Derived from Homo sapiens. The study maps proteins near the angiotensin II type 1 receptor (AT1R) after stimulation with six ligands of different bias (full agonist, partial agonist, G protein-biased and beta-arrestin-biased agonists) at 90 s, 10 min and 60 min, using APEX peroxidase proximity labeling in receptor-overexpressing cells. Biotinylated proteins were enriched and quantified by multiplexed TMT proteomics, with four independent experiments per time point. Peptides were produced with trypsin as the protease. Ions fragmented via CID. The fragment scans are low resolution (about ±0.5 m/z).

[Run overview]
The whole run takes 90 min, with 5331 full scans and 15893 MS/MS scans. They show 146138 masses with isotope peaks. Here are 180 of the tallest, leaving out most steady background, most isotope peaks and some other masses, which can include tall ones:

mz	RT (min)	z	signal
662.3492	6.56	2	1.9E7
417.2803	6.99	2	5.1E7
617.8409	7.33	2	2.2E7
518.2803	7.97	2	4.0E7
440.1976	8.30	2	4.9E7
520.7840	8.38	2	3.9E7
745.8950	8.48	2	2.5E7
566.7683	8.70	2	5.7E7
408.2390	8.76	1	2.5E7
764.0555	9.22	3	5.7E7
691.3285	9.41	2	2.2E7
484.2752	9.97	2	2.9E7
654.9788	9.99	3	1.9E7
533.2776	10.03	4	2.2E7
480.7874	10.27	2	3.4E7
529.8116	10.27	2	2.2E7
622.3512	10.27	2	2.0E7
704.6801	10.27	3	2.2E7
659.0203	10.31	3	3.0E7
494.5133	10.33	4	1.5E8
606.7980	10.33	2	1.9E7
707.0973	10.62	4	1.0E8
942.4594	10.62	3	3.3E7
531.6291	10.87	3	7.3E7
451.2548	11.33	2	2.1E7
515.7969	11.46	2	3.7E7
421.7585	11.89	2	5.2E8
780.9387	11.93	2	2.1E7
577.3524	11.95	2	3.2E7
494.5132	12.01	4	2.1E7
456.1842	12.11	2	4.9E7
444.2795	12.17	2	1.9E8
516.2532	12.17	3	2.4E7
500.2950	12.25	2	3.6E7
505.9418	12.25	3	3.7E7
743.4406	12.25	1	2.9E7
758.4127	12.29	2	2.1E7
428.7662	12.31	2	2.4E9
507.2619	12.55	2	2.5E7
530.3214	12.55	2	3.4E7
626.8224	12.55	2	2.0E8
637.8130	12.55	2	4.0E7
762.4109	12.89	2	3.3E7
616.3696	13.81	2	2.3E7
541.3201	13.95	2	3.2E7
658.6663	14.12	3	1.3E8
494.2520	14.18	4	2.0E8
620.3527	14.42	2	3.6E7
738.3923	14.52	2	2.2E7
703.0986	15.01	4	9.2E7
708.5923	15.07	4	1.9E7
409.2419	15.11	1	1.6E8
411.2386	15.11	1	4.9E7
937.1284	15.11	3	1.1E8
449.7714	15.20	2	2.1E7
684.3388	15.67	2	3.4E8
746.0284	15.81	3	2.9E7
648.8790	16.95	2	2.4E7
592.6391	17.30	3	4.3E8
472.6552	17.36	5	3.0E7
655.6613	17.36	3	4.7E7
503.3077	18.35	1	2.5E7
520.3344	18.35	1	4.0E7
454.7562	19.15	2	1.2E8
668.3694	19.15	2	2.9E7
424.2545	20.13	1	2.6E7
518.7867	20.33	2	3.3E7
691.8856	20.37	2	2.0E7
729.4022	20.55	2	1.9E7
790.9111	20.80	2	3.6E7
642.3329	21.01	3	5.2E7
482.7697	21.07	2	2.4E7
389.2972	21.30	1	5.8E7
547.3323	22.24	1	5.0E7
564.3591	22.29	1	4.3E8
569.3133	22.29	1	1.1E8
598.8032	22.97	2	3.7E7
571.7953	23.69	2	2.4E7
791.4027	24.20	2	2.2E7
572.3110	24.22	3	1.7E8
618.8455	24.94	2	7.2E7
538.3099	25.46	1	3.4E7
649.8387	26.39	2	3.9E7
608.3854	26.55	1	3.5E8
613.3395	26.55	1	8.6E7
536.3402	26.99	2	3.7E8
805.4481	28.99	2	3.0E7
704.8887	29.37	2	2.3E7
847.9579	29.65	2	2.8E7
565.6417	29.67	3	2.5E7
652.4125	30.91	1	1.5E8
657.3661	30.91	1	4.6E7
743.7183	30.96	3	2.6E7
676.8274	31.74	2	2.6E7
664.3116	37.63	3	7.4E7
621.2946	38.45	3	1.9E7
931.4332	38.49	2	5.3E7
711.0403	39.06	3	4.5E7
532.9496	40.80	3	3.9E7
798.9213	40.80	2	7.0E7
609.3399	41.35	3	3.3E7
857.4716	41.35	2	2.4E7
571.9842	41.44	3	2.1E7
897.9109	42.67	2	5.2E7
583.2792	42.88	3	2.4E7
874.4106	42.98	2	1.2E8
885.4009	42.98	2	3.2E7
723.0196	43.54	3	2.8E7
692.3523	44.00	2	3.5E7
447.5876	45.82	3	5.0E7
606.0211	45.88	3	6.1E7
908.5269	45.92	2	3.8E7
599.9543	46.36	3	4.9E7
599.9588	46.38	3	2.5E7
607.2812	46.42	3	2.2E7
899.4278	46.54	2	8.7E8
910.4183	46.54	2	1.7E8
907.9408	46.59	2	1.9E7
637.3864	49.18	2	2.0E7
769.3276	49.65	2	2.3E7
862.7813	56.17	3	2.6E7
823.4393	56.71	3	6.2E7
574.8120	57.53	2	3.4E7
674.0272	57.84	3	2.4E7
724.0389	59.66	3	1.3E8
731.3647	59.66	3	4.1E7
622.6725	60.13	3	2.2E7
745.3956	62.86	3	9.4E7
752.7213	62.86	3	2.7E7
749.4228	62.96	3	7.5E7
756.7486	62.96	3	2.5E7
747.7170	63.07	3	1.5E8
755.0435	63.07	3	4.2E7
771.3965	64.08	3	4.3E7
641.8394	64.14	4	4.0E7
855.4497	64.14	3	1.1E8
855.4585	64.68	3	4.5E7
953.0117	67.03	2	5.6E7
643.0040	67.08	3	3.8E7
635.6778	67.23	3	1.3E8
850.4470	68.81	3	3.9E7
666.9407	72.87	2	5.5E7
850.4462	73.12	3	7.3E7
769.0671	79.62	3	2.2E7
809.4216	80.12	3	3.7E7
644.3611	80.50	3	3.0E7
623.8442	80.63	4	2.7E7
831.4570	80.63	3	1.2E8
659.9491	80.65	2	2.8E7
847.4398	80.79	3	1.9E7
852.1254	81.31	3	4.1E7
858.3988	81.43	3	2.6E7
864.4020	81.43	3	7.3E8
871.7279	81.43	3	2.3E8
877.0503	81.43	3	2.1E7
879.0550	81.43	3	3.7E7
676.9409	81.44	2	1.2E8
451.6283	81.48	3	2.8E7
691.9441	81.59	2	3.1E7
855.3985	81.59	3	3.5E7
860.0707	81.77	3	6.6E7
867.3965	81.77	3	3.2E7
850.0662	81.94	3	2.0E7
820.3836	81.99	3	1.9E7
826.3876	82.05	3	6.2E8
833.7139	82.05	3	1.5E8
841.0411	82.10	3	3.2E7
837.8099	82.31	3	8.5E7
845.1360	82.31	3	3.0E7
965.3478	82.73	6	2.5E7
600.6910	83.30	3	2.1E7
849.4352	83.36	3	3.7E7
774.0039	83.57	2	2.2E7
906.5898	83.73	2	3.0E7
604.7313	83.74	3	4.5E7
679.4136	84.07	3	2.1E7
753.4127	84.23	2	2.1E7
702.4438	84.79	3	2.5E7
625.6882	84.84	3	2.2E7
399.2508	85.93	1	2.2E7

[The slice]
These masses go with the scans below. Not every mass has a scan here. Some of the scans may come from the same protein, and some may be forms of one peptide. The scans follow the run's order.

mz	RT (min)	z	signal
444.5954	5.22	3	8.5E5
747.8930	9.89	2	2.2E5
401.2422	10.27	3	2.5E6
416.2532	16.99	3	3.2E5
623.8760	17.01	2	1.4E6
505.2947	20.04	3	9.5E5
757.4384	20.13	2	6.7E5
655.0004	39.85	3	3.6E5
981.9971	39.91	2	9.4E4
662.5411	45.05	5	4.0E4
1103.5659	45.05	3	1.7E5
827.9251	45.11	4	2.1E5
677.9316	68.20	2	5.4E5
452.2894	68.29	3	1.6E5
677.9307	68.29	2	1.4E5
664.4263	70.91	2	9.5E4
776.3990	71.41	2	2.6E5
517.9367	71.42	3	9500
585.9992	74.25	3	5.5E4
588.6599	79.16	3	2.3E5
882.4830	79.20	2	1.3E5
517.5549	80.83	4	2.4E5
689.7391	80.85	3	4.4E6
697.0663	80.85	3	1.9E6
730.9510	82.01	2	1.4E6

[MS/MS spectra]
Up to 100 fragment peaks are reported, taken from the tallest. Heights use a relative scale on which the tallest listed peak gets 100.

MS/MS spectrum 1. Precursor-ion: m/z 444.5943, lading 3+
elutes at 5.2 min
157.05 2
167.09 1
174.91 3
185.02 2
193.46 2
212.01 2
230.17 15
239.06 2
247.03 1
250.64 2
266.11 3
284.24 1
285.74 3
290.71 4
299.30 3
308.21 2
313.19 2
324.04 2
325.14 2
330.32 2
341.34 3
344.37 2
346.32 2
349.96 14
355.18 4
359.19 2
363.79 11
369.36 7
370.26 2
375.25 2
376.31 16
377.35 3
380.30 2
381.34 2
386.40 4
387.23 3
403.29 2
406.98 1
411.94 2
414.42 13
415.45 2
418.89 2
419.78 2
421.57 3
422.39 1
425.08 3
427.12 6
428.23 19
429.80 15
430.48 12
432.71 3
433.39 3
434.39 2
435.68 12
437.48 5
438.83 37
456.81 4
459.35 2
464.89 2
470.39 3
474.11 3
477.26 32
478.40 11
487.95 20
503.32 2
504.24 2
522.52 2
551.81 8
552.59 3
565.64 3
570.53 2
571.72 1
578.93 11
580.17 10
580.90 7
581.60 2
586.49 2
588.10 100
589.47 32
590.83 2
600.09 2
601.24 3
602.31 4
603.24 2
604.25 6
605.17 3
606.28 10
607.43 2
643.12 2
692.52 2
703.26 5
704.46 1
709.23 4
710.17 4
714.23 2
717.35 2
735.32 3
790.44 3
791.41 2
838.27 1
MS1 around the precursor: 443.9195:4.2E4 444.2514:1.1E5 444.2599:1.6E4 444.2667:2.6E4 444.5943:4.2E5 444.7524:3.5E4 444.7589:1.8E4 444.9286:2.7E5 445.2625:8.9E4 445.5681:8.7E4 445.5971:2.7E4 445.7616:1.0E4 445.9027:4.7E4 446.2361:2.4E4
Call: [TMT6plex]-RPNEETK[TMT6plex] - 0.98
Protein: E3 ubiquitin-protein ligase RBBP6 (RBBP6, Q7Z6E9)
What each peak is:
ion	m/z
precursor-H2O+++	438.83
y2	477.26
b5++	428.23
y1	376.31
b4++	363.79
y2 isotope	478.40
y3	606.28
y1 isotope	377.35
y4	735.32
y3 isotope	607.43

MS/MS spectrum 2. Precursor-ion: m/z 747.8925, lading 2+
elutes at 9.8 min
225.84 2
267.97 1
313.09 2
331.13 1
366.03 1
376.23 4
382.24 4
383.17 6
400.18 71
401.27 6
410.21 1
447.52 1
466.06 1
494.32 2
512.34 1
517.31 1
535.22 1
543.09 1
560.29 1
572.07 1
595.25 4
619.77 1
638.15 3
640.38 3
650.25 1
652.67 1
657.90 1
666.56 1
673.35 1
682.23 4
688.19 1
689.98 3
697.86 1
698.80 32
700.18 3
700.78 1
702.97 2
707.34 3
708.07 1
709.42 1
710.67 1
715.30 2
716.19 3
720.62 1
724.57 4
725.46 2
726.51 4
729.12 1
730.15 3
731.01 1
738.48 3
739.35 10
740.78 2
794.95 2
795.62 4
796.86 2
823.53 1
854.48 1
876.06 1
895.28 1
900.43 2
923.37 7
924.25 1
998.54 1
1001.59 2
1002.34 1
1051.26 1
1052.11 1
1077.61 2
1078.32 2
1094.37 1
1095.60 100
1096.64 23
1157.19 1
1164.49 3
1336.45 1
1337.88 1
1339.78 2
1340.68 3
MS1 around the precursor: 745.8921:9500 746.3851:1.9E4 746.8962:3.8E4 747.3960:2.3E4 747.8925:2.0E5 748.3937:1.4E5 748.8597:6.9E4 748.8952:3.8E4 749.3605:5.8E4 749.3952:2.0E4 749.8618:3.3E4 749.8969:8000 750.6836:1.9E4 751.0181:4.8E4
Call: [TMT6plex]-TYTSIQGDPQR - 0.99
Protein: Phosphoprotein associated with glycosphingolipid-enriched microdomains 1 (PAG1, Q9NWQ8)
What each peak is:
ion	m/z
b8	1095.60
y3	400.18
b8 isotope	1096.64
b6	923.37
y3-NH3	383.17
y3 isotope	401.27
b3	595.25
y3-H2O	382.24
y6	700.18
y10	1164.49
b2	494.32
y8	900.43
y9	1001.59
b6 isotope	924.25

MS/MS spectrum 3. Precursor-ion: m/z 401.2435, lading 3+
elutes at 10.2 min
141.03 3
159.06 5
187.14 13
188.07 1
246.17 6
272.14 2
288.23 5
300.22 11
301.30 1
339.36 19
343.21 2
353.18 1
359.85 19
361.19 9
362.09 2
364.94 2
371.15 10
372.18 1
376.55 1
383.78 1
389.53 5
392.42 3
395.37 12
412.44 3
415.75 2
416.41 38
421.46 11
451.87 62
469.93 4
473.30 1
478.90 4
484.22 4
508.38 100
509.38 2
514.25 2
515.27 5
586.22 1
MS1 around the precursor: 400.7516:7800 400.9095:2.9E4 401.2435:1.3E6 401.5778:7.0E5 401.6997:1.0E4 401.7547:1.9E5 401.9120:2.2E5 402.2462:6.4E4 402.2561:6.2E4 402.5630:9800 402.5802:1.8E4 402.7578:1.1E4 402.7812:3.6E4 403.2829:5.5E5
Call: GELALK[TMT6plex]DAR - 0.99
Protein: Keratin, type II cytoskeletal 5 (KRT5, P13647) (or a close relative), a common contaminant
What each peak is:
ion	m/z
y7++	508.38
y6++	451.87
y5++	416.41
y7+++	339.36
y4++	359.85
b2	187.14
precursor-H2O+++	395.37
b6++	421.46
b3	300.22
b4	371.15
y3	361.19
y2	246.17
a2	159.06
b5	484.22
b7++	478.90
b7-H2O++	469.93
b6-H2O++	412.44
y3 isotope	362.09
b4 isotope	372.18

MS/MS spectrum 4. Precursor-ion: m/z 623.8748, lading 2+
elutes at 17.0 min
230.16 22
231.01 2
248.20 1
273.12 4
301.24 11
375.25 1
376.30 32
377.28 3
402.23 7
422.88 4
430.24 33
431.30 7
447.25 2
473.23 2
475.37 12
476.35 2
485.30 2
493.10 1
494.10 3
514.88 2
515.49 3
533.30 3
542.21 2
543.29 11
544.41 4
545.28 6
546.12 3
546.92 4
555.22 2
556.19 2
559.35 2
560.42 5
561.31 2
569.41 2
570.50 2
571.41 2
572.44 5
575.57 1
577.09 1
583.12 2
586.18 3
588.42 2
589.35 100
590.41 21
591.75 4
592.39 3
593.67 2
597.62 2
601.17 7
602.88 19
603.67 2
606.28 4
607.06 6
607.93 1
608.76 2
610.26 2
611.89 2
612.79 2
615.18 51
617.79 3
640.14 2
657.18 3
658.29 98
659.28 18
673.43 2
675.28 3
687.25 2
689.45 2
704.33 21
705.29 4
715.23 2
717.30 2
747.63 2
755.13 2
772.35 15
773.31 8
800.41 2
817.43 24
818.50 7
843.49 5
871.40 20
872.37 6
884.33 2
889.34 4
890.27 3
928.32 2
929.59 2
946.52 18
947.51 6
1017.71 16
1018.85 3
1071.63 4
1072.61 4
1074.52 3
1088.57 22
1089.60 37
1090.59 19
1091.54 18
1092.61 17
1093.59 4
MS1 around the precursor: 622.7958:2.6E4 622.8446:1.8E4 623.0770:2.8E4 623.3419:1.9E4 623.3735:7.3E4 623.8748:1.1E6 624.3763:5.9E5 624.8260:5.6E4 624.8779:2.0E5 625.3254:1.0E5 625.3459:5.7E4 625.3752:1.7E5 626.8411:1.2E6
Call: [TMT6plex]-AEIDNVK[TMT6plex] - 0.99
Protein: Keratin, type II cytoskeletal 5 (KRT5, P13647) (or a close relative), a common contaminant
What each peak is:
ion	m/z
y3	589.35
b4	658.29
precursor-H2O++	615.18
b2	430.24
y1	376.30
y5	817.43
y3 isotope	590.41
y4	704.33
b6	871.40
y6	946.52
b4 isotope	659.28
b5	772.35
y2	475.37
b3	543.29
b1	301.24
b5 isotope	773.31
y5 isotope	818.50
a2	402.23
b2 isotope	431.30
y6 isotope	947.51
b6 isotope	872.37
a6	843.49
y4 isotope	705.29
b3 isotope	544.41
a1	273.12
y1 isotope	377.28
y2 isotope	476.35

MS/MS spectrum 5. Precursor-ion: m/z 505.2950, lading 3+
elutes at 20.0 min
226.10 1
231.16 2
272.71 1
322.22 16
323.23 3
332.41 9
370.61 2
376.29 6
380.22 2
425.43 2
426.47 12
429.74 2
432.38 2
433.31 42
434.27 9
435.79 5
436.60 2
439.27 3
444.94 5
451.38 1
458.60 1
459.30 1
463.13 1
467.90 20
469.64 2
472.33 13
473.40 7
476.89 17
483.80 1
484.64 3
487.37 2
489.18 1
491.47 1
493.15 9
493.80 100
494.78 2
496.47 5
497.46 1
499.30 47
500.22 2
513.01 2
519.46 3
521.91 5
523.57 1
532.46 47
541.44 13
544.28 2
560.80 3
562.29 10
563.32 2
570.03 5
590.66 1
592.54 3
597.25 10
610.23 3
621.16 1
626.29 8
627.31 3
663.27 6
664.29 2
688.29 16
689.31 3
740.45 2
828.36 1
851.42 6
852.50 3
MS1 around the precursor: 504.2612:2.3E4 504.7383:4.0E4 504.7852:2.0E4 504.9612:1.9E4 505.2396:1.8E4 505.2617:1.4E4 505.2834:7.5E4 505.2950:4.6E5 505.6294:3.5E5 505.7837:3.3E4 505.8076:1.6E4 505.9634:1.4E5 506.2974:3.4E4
Call: [TMT6plex]-ELPGPQTEGK[TMT6plex] - 0.99
Protein: Phosphoprotein associated with glycosphingolipid-enriched microdomains 1 (PAG1, Q9NWQ8)
What each peak is:
ion	m/z
precursor-H2O+++	499.30
b8-H2O++	532.46
y2	433.31
b7-H2O++	467.90
b7++	476.89
b8++ or a3	541.44
b2	472.33
b6++	426.47
y3	562.29
y2 isotope	434.27
y4++	332.41
b4	626.29
y1	376.29
b6	851.42
y4	663.27
y8++	521.91
y6++	444.94
b6 isotope	852.50
b4 isotope	627.31
y3 isotope	563.32
y4 isotope	664.29

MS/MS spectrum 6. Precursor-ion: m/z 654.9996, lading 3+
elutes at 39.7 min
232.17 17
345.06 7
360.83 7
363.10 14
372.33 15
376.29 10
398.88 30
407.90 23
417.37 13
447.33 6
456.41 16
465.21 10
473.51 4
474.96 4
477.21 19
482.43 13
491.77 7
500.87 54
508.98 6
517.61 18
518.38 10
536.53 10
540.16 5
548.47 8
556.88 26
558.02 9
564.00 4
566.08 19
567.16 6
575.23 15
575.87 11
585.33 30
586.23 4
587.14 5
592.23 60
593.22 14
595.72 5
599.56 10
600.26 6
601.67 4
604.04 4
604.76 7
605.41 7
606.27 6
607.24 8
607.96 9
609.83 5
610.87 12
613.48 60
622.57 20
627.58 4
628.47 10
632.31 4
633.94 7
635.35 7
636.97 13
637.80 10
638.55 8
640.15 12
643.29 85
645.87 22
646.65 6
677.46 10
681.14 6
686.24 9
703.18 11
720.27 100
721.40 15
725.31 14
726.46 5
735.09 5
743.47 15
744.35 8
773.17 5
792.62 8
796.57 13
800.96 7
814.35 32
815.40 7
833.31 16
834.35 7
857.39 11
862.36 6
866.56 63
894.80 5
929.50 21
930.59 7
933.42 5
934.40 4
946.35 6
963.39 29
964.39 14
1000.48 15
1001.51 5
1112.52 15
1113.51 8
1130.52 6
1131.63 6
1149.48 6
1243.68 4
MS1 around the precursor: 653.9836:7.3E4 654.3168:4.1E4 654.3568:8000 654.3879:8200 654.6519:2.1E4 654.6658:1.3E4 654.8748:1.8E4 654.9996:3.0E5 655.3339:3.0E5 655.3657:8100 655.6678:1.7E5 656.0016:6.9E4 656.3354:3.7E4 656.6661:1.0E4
Call: [TMT6plex]-LLEASADANIQDNM[Oxidation]GR - 0.98
Protein: Neurogenic locus notch homolog protein 1 (NOTCH1, P46531)
What each peak is:
ion	m/z
b14++	866.56
b8++	500.87
b6	814.35
b3	585.33
y8	963.39
b7	929.50
y9++	517.61
y2	232.17
b2	456.41
b8	1000.48
b5	743.47
y10++	575.23
y8 isotope	964.39
y8++	482.43
y11++	610.87
b14-H2O++	857.39
b5 isotope	744.35
b8-H2O++	491.77
b6 isotope	815.40
b7 isotope	930.59
y10	1149.48
y8-NH3	946.35
b8 isotope	1001.51
b3 isotope	586.23

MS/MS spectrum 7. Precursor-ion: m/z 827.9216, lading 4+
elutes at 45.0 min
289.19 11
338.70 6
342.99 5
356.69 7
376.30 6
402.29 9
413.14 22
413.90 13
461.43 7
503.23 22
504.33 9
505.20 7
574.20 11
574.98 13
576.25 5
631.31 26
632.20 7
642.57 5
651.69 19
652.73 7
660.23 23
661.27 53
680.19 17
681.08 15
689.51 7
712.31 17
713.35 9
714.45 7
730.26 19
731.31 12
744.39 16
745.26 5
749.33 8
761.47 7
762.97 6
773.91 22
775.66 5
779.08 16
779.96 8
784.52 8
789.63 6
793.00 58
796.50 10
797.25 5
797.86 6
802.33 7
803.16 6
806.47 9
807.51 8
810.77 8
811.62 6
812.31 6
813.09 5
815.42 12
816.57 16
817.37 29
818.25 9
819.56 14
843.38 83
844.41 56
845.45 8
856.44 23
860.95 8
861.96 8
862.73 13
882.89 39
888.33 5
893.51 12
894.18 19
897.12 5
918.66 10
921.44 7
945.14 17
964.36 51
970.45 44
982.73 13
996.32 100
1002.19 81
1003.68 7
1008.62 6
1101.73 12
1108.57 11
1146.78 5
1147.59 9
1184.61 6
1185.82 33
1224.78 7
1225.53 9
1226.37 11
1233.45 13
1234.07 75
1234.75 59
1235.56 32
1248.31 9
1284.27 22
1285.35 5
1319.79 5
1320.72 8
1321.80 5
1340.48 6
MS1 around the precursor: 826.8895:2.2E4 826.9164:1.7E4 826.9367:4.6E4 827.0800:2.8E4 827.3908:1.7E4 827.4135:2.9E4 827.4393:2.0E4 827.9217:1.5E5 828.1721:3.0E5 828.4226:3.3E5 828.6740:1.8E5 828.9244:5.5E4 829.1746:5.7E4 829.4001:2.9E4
Call: [TMT6plex]-TPNSTLPPAGRPSEEPEPDYEAIQTLNR - 0.99
Protein: Phosphoprotein associated with glycosphingolipid-enriched microdomains 1 (PAG1, Q9NWQ8)
What each peak is:
ion	m/z
b6	843.38
y22++	1234.07
b6 isotope	844.41
b11++	661.27
b15++	882.89
y5	631.31
y11++	660.23
y4	503.23
y24+++ or y15-NH3++	894.18
b5	730.26
b5-H2O	712.31
y6	744.39
y7	815.42
b19++	1101.73
b9	1108.57
y2	289.19
y3	402.29
b10-H2O	1147.59
y4 isotope	504.33
y5 isotope	632.20
y6 isotope	745.26
y11	1319.79

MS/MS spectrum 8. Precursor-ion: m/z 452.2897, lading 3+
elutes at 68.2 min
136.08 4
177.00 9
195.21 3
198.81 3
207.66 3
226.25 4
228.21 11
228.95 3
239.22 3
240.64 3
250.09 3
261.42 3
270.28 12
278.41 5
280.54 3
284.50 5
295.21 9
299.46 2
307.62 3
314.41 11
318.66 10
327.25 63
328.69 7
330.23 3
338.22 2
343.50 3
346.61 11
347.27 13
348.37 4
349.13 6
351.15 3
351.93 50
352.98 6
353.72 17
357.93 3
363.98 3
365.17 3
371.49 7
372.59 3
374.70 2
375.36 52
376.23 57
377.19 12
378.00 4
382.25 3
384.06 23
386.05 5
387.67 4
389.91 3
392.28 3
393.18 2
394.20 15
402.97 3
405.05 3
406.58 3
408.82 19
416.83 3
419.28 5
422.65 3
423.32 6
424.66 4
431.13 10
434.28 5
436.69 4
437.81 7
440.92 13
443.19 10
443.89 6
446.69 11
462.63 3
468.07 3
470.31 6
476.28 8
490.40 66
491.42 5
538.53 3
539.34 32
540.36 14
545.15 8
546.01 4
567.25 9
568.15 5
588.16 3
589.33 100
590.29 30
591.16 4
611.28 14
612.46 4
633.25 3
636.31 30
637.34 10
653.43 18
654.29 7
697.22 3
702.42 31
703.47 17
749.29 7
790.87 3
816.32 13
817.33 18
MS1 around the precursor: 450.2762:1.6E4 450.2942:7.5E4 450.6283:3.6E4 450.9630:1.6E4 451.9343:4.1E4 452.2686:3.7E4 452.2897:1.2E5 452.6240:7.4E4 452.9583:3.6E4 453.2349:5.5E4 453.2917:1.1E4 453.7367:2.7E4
Call: [TMT6plex]-FLVLNYK[TMT6plex] - 0.99
Protein: Prostaglandin reductase 2 (PTGR2, Q8N8N7)
What each peak is:
ion	m/z
b3	589.33
y3++	327.25
y1	376.23
b4++	351.93
y2	539.34
b4	702.42
b3 isotope	590.29
y3-NH3	636.31
y4++	384.06
b5++	408.82
y3	653.43
b4 isotope	703.47
y2 isotope	540.36
y2++	270.28
y3-NH3 isotope	637.34
y3 isotope	654.29
imm(Y)	136.08

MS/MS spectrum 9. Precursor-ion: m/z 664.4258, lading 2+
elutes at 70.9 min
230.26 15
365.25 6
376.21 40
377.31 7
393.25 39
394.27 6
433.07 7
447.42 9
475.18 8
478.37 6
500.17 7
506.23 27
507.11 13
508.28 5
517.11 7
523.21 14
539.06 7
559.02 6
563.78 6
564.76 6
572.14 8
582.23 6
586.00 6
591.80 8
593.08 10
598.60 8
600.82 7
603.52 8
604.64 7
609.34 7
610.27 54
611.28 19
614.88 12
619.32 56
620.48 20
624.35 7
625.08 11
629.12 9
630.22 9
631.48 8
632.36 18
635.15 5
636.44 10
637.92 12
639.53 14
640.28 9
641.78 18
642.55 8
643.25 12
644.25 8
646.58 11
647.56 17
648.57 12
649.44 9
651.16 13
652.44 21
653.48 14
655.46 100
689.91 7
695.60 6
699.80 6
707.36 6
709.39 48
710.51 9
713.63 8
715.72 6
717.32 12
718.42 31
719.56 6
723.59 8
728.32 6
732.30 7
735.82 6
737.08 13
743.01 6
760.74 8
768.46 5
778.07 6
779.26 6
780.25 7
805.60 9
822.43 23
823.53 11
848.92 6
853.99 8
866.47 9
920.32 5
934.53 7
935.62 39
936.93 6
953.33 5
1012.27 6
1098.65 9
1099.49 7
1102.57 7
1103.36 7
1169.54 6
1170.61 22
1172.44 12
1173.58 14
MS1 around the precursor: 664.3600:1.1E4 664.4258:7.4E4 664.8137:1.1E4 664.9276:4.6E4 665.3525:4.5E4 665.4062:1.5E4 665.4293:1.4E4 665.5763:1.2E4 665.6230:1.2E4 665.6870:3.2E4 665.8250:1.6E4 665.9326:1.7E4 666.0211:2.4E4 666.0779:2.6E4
Call: [TMT6plex]-YLLVSFK[TMT6plex] - 0.99
Protein: Protein eva-1 homolog C (EVA1C, P58658)
What each peak is:
ion	m/z
precursor-H2O++	655.46
b3	619.32
y3	610.27
y4	709.39
y1	376.21
y6	935.62
b1	393.25
b4	718.42
b2	506.23
y5	822.43
b3 isotope	620.48
y3 isotope	611.28
y2	523.21
y5 isotope	823.53
y4 isotope	710.51
b6-H2O	934.53
y1 isotope	377.31
b4 isotope	719.56
a1	365.25
b1 isotope	394.27

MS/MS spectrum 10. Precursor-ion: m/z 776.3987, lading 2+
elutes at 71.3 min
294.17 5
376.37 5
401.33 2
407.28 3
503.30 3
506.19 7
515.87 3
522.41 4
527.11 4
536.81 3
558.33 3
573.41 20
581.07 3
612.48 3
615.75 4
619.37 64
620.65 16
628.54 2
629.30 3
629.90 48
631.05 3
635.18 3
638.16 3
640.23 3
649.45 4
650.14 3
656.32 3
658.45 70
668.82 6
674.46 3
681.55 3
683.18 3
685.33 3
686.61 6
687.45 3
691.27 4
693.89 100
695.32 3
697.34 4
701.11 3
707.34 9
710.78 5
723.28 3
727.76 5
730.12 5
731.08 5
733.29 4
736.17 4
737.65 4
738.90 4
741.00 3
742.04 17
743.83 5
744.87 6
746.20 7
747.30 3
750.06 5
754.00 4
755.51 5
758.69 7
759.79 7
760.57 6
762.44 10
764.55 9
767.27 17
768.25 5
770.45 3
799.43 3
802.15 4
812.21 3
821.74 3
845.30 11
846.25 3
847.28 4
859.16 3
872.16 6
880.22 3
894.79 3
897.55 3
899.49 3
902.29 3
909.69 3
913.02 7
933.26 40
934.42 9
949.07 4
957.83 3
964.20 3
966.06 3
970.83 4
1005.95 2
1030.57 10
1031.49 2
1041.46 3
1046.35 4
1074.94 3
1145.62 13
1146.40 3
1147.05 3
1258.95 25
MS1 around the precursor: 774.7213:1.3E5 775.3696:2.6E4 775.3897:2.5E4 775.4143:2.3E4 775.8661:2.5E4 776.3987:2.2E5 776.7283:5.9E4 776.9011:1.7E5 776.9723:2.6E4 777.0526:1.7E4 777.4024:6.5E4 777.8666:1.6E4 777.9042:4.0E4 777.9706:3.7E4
Call: [TMT6plex]-EFLPEGQDIGAF - 0.99
Protein: Eukaryotic translation initiation factor 4 gamma 1 (EIF4G1, Q04637)
What each peak is:
ion	m/z
b3	619.37
y9	933.26
b9	1258.95
precursor-H2O++	767.27
b8	1145.62
b5	845.30
b7	1030.57
y9 isotope	934.42
y7	707.34
b2	506.19
y3	294.17
y5	522.41
y4	407.28
b5 isotope	846.25
b7 isotope	1031.49

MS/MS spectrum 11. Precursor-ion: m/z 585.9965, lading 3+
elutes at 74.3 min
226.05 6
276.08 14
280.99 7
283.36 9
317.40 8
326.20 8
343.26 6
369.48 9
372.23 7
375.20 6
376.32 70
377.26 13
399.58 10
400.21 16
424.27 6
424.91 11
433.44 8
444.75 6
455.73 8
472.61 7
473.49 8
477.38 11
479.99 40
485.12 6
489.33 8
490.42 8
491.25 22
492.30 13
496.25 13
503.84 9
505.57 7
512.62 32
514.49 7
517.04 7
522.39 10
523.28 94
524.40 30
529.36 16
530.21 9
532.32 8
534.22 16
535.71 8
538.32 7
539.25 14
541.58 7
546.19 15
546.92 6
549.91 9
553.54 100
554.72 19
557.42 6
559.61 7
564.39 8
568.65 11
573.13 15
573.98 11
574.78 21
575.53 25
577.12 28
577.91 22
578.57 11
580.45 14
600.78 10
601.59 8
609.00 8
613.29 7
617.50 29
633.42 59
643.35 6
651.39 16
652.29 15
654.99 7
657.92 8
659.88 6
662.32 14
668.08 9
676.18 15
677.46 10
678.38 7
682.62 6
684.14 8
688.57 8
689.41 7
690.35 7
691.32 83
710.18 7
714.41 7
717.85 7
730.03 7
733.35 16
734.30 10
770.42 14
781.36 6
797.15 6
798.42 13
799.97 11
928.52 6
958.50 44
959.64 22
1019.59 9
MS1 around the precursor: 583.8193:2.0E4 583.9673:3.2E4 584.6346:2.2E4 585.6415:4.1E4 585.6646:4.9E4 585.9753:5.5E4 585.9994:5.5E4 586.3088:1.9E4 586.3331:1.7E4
Call: [TMT6plex]-LWM[Oxidation]GPQFQFK[TMT6plex] - 0.99
Protein: BCAS3 microtubule associated cell migration factor (BCAS3, Q9H6U6)
What each peak is:
ion	m/z
b7++	553.54
y2	523.28
b9++	691.32
y1	376.32
y3-H2O	633.42
b6	958.50
b6++	479.99
y6++	512.62
y2 isotope	524.40
b8++	617.50
b6 isotope	959.64
y3	651.39
b4	733.35
b2	529.36
y4	798.42
y1 isotope	377.26
b4 isotope	734.30
y3++	326.20
b1	343.26

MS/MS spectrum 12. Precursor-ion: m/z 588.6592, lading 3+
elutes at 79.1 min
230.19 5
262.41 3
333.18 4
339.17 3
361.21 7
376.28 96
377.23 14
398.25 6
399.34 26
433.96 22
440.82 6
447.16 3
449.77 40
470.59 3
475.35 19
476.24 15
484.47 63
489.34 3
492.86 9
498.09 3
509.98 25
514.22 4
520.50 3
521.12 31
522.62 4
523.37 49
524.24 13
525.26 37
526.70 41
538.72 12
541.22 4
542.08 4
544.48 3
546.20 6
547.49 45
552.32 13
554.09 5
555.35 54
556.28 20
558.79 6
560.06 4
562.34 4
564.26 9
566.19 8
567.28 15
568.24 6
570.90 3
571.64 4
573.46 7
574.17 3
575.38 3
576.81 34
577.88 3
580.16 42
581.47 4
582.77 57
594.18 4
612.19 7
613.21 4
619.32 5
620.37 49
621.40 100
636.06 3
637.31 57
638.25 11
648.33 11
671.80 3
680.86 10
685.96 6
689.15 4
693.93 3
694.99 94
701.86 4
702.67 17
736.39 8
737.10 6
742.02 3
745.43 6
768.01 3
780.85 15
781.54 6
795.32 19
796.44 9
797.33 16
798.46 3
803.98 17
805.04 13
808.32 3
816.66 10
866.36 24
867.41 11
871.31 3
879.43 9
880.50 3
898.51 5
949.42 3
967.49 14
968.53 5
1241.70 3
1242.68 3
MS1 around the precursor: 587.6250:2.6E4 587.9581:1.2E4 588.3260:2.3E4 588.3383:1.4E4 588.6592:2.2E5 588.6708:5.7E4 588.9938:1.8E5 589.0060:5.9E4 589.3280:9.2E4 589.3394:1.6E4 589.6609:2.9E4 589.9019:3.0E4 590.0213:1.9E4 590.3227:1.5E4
Call: [TMT6plex]-SIFAFATC[Carbamidomethyl]GGFK[TMT6plex] - 0.99
Protein: Synaptophysin-like protein 1 (SYPL1, Q16563)
What each peak is:
ion	m/z
b10++	621.40
y1	376.28
b11++	694.99
b7++	484.47
y4	637.31
precursor-H2O+++	582.77
b8-H2O++	555.35
y2	523.37
y3	580.16
y6++	449.77
y5++	399.34
b6	866.36
b6++	433.96
b7-H2O++	475.35
b5	795.32
y5	797.33
y1 isotope	377.23
b7	967.49
y2 isotope	524.24
y4 isotope	638.25
b6 isotope	867.41
b4	648.33
b8++	564.26
b5 isotope	796.44
y8++	558.79
b7 isotope	968.53
y4-H2O	619.32
y6	898.51
y9++	594.18
y5 isotope	798.46
b10	1241.70

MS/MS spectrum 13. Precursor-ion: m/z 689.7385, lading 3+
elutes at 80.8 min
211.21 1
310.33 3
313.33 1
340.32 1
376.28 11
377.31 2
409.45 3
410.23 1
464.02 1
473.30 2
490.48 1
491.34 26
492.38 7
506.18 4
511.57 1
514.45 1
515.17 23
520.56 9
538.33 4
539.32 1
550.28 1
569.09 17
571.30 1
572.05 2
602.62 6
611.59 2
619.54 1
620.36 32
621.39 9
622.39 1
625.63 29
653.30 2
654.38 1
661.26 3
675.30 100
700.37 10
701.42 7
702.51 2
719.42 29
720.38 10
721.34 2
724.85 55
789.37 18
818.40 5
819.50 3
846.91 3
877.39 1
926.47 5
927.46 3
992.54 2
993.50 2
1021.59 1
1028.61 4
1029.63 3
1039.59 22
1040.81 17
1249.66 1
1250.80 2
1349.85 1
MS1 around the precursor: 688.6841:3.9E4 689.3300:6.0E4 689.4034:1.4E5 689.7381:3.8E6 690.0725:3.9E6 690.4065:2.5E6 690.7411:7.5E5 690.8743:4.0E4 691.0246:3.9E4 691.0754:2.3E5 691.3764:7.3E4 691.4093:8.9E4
Call: [TMT6plex]-IEEVPELPLVVEDK[TMT6plex] - 0.99
Protein: Large ribosomal subunit protein uL4 (RPL4, P36578)
What each peak is:
ion	m/z
b10++	675.30
b11++	724.85
y3	620.36
b9++	625.63
y4	719.42
y2	491.34
y7++	515.17
b7	1039.59
b12++ or y12-H2O++	789.37
b8++	569.09
y1	376.28
y4 isotope	720.38
b4	700.37
y3 isotope	621.39
b7++	520.56
y2 isotope	492.38
b6	926.47
y5	818.40
y7	1028.61
y5 isotope	819.50
y7 isotope	1029.63
b6 isotope	927.46
y1 isotope	377.31
y2-H2O	473.30

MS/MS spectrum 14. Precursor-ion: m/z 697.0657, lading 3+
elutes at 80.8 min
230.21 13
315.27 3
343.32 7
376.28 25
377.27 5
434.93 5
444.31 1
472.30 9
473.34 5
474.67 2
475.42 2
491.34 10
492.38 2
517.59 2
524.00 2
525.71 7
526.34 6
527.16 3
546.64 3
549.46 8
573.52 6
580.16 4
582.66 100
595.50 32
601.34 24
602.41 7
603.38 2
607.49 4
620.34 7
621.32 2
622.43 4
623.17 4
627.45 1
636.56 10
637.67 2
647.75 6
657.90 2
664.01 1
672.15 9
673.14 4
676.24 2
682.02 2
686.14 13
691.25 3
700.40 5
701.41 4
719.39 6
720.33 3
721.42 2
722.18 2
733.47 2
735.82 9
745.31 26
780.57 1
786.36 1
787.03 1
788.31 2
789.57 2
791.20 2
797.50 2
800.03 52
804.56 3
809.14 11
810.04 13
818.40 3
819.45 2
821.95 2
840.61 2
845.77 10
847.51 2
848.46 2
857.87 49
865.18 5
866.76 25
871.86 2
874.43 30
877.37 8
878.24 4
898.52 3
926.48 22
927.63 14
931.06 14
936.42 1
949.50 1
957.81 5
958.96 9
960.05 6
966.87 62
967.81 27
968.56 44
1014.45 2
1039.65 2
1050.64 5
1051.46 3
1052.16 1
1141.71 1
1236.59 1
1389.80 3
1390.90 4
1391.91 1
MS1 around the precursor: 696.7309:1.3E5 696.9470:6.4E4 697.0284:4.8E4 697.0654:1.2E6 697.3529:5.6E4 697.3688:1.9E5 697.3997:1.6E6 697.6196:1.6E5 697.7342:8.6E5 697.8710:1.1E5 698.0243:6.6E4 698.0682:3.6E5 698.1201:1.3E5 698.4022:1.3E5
Call: no reliable match

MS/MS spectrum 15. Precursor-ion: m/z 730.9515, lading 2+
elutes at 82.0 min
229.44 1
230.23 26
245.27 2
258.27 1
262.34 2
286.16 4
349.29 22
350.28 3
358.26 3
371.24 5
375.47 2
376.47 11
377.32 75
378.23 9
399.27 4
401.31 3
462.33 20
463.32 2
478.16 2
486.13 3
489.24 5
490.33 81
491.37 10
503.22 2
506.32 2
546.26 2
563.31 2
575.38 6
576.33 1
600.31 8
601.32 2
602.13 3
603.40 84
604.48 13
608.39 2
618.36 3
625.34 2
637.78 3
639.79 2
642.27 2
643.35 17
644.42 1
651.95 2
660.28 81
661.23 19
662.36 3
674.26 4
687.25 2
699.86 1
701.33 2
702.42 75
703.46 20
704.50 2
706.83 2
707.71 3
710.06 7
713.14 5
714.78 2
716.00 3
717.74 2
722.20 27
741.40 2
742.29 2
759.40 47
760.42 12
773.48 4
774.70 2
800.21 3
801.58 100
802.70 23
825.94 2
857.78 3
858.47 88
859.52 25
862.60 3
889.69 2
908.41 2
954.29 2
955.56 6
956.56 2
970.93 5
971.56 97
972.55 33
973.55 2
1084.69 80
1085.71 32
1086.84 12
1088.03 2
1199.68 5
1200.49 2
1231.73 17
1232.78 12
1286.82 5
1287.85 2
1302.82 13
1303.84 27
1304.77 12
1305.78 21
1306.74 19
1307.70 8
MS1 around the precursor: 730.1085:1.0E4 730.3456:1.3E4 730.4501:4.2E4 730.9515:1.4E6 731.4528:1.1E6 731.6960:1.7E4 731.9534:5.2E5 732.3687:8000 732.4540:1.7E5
Call: [TMT6plex]-FIIVVPGMISR - 0.99
Protein: Sodium/myo-inositol cotransporter (SLC5A3, P53794)
What each peak is:
ion	m/z
b5	801.58
y9	971.56
y8	858.47
b3	603.40
b2	490.33
y6	660.28
y10	1084.69
b4	702.42
b1	377.32
y7	759.40
y9 isotope	972.55
y10 isotope	1085.71
precursor-H2O++	722.20
y8 isotope	859.52
b5 isotope	802.70
a1	349.29
a2	462.33
b4 isotope	703.46
y6 isotope	661.23
y6-NH3	643.35
b3 isotope	604.48
y7 isotope	760.42
b2 isotope	491.37
b1 isotope	378.23
b7	955.56
a3	575.38
b10	1286.82
b9	1199.68
y4-NH3	489.24
y3-NH3	358.26
b9 isotope	1200.49
y7-H2O	741.40
y6-H2O	642.27
b7 isotope	956.56
y5	563.31
y4	506.32
b10 isotope	1287.85
y6-NH3 isotope	644.42

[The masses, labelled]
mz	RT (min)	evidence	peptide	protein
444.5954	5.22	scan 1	[TMT6plex]-RPNEETK[TMT6plex]	RBBP6
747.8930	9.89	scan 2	[TMT6plex]-TYTSIQGDPQR	PAG1
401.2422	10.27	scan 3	GELALK[TMT6plex]DAR	KRT5 (or a close relative), a contaminant
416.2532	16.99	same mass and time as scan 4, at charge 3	[TMT6plex]-AEIDNVK[TMT6plex]	KRT5 (or a close relative), a contaminant
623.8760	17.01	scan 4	[TMT6plex]-AEIDNVK[TMT6plex]	KRT5 (or a close relative), a contaminant
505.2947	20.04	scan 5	[TMT6plex]-ELPGPQTEGK[TMT6plex]	PAG1
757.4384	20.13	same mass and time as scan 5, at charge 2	[TMT6plex]-ELPGPQTEGK[TMT6plex]	PAG1
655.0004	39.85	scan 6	[TMT6plex]-LLEASADANIQDNM[Oxidation]GR	NOTCH1
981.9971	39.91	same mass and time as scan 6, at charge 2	[TMT6plex]-LLEASADANIQDNM[Oxidation]GR	NOTCH1
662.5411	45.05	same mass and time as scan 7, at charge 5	[TMT6plex]-TPNSTLPPAGRPSEEPEPDYEAIQTLNR	PAG1
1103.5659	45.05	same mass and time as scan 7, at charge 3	[TMT6plex]-TPNSTLPPAGRPSEEPEPDYEAIQTLNR	PAG1
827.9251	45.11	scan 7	[TMT6plex]-TPNSTLPPAGRPSEEPEPDYEAIQTLNR	PAG1
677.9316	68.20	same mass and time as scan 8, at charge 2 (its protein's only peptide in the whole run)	[TMT6plex]-FLVLNYK[TMT6plex]	PTGR2 (rests on one peptide)
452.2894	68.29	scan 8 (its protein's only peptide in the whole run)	[TMT6plex]-FLVLNYK[TMT6plex]	PTGR2 (rests on one peptide)
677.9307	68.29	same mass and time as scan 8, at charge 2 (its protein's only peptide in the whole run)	[TMT6plex]-FLVLNYK[TMT6plex]	PTGR2 (rests on one peptide)
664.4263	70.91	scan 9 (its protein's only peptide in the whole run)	[TMT6plex]-YLLVSFK[TMT6plex]	EVA1C (rests on one peptide)
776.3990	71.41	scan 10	[TMT6plex]-EFLPEGQDIGAF	EIF4G1
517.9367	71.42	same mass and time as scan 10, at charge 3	[TMT6plex]-EFLPEGQDIGAF	EIF4G1
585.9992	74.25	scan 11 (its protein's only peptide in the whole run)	[TMT6plex]-LWM[Oxidation]GPQFQFK[TMT6plex]	BCAS3 (rests on one peptide)
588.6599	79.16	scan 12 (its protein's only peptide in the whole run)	[TMT6plex]-SIFAFATC[Carbamidomethyl]GGFK[TMT6plex]	SYPL1 (rests on one peptide)
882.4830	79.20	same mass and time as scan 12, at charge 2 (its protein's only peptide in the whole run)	[TMT6plex]-SIFAFATC[Carbamidomethyl]GGFK[TMT6plex]	SYPL1 (rests on one peptide)
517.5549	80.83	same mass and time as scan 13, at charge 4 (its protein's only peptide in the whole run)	[TMT6plex]-IEEVPELPLVVEDK[TMT6plex]	RPL4 (rests on one peptide)
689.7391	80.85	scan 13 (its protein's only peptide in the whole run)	[TMT6plex]-IEEVPELPLVVEDK[TMT6plex]	RPL4 (rests on one peptide)
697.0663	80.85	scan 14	no label	-
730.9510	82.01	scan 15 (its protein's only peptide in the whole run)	[TMT6plex]-FIIVVPGMISR	SLC5A3 (rests on one peptide)

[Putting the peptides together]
- Scans 2, 5 and 7: 3 peptides of Phosphoprotein associated with glycosphingolipid-enriched microdomains 1 (PAG1, Q9NWQ8). These scans cover residues 212-221, 340-350 and 368-395 of its 432 residues.
- Scans 3 and 4: 2 peptides of Keratin, type II cytoskeletal 5 (KRT5, P13647), a common contaminant. These scans cover residues 398-404 and 421-429 of its 590 residues. 1 of the peptides could also come from a close relative.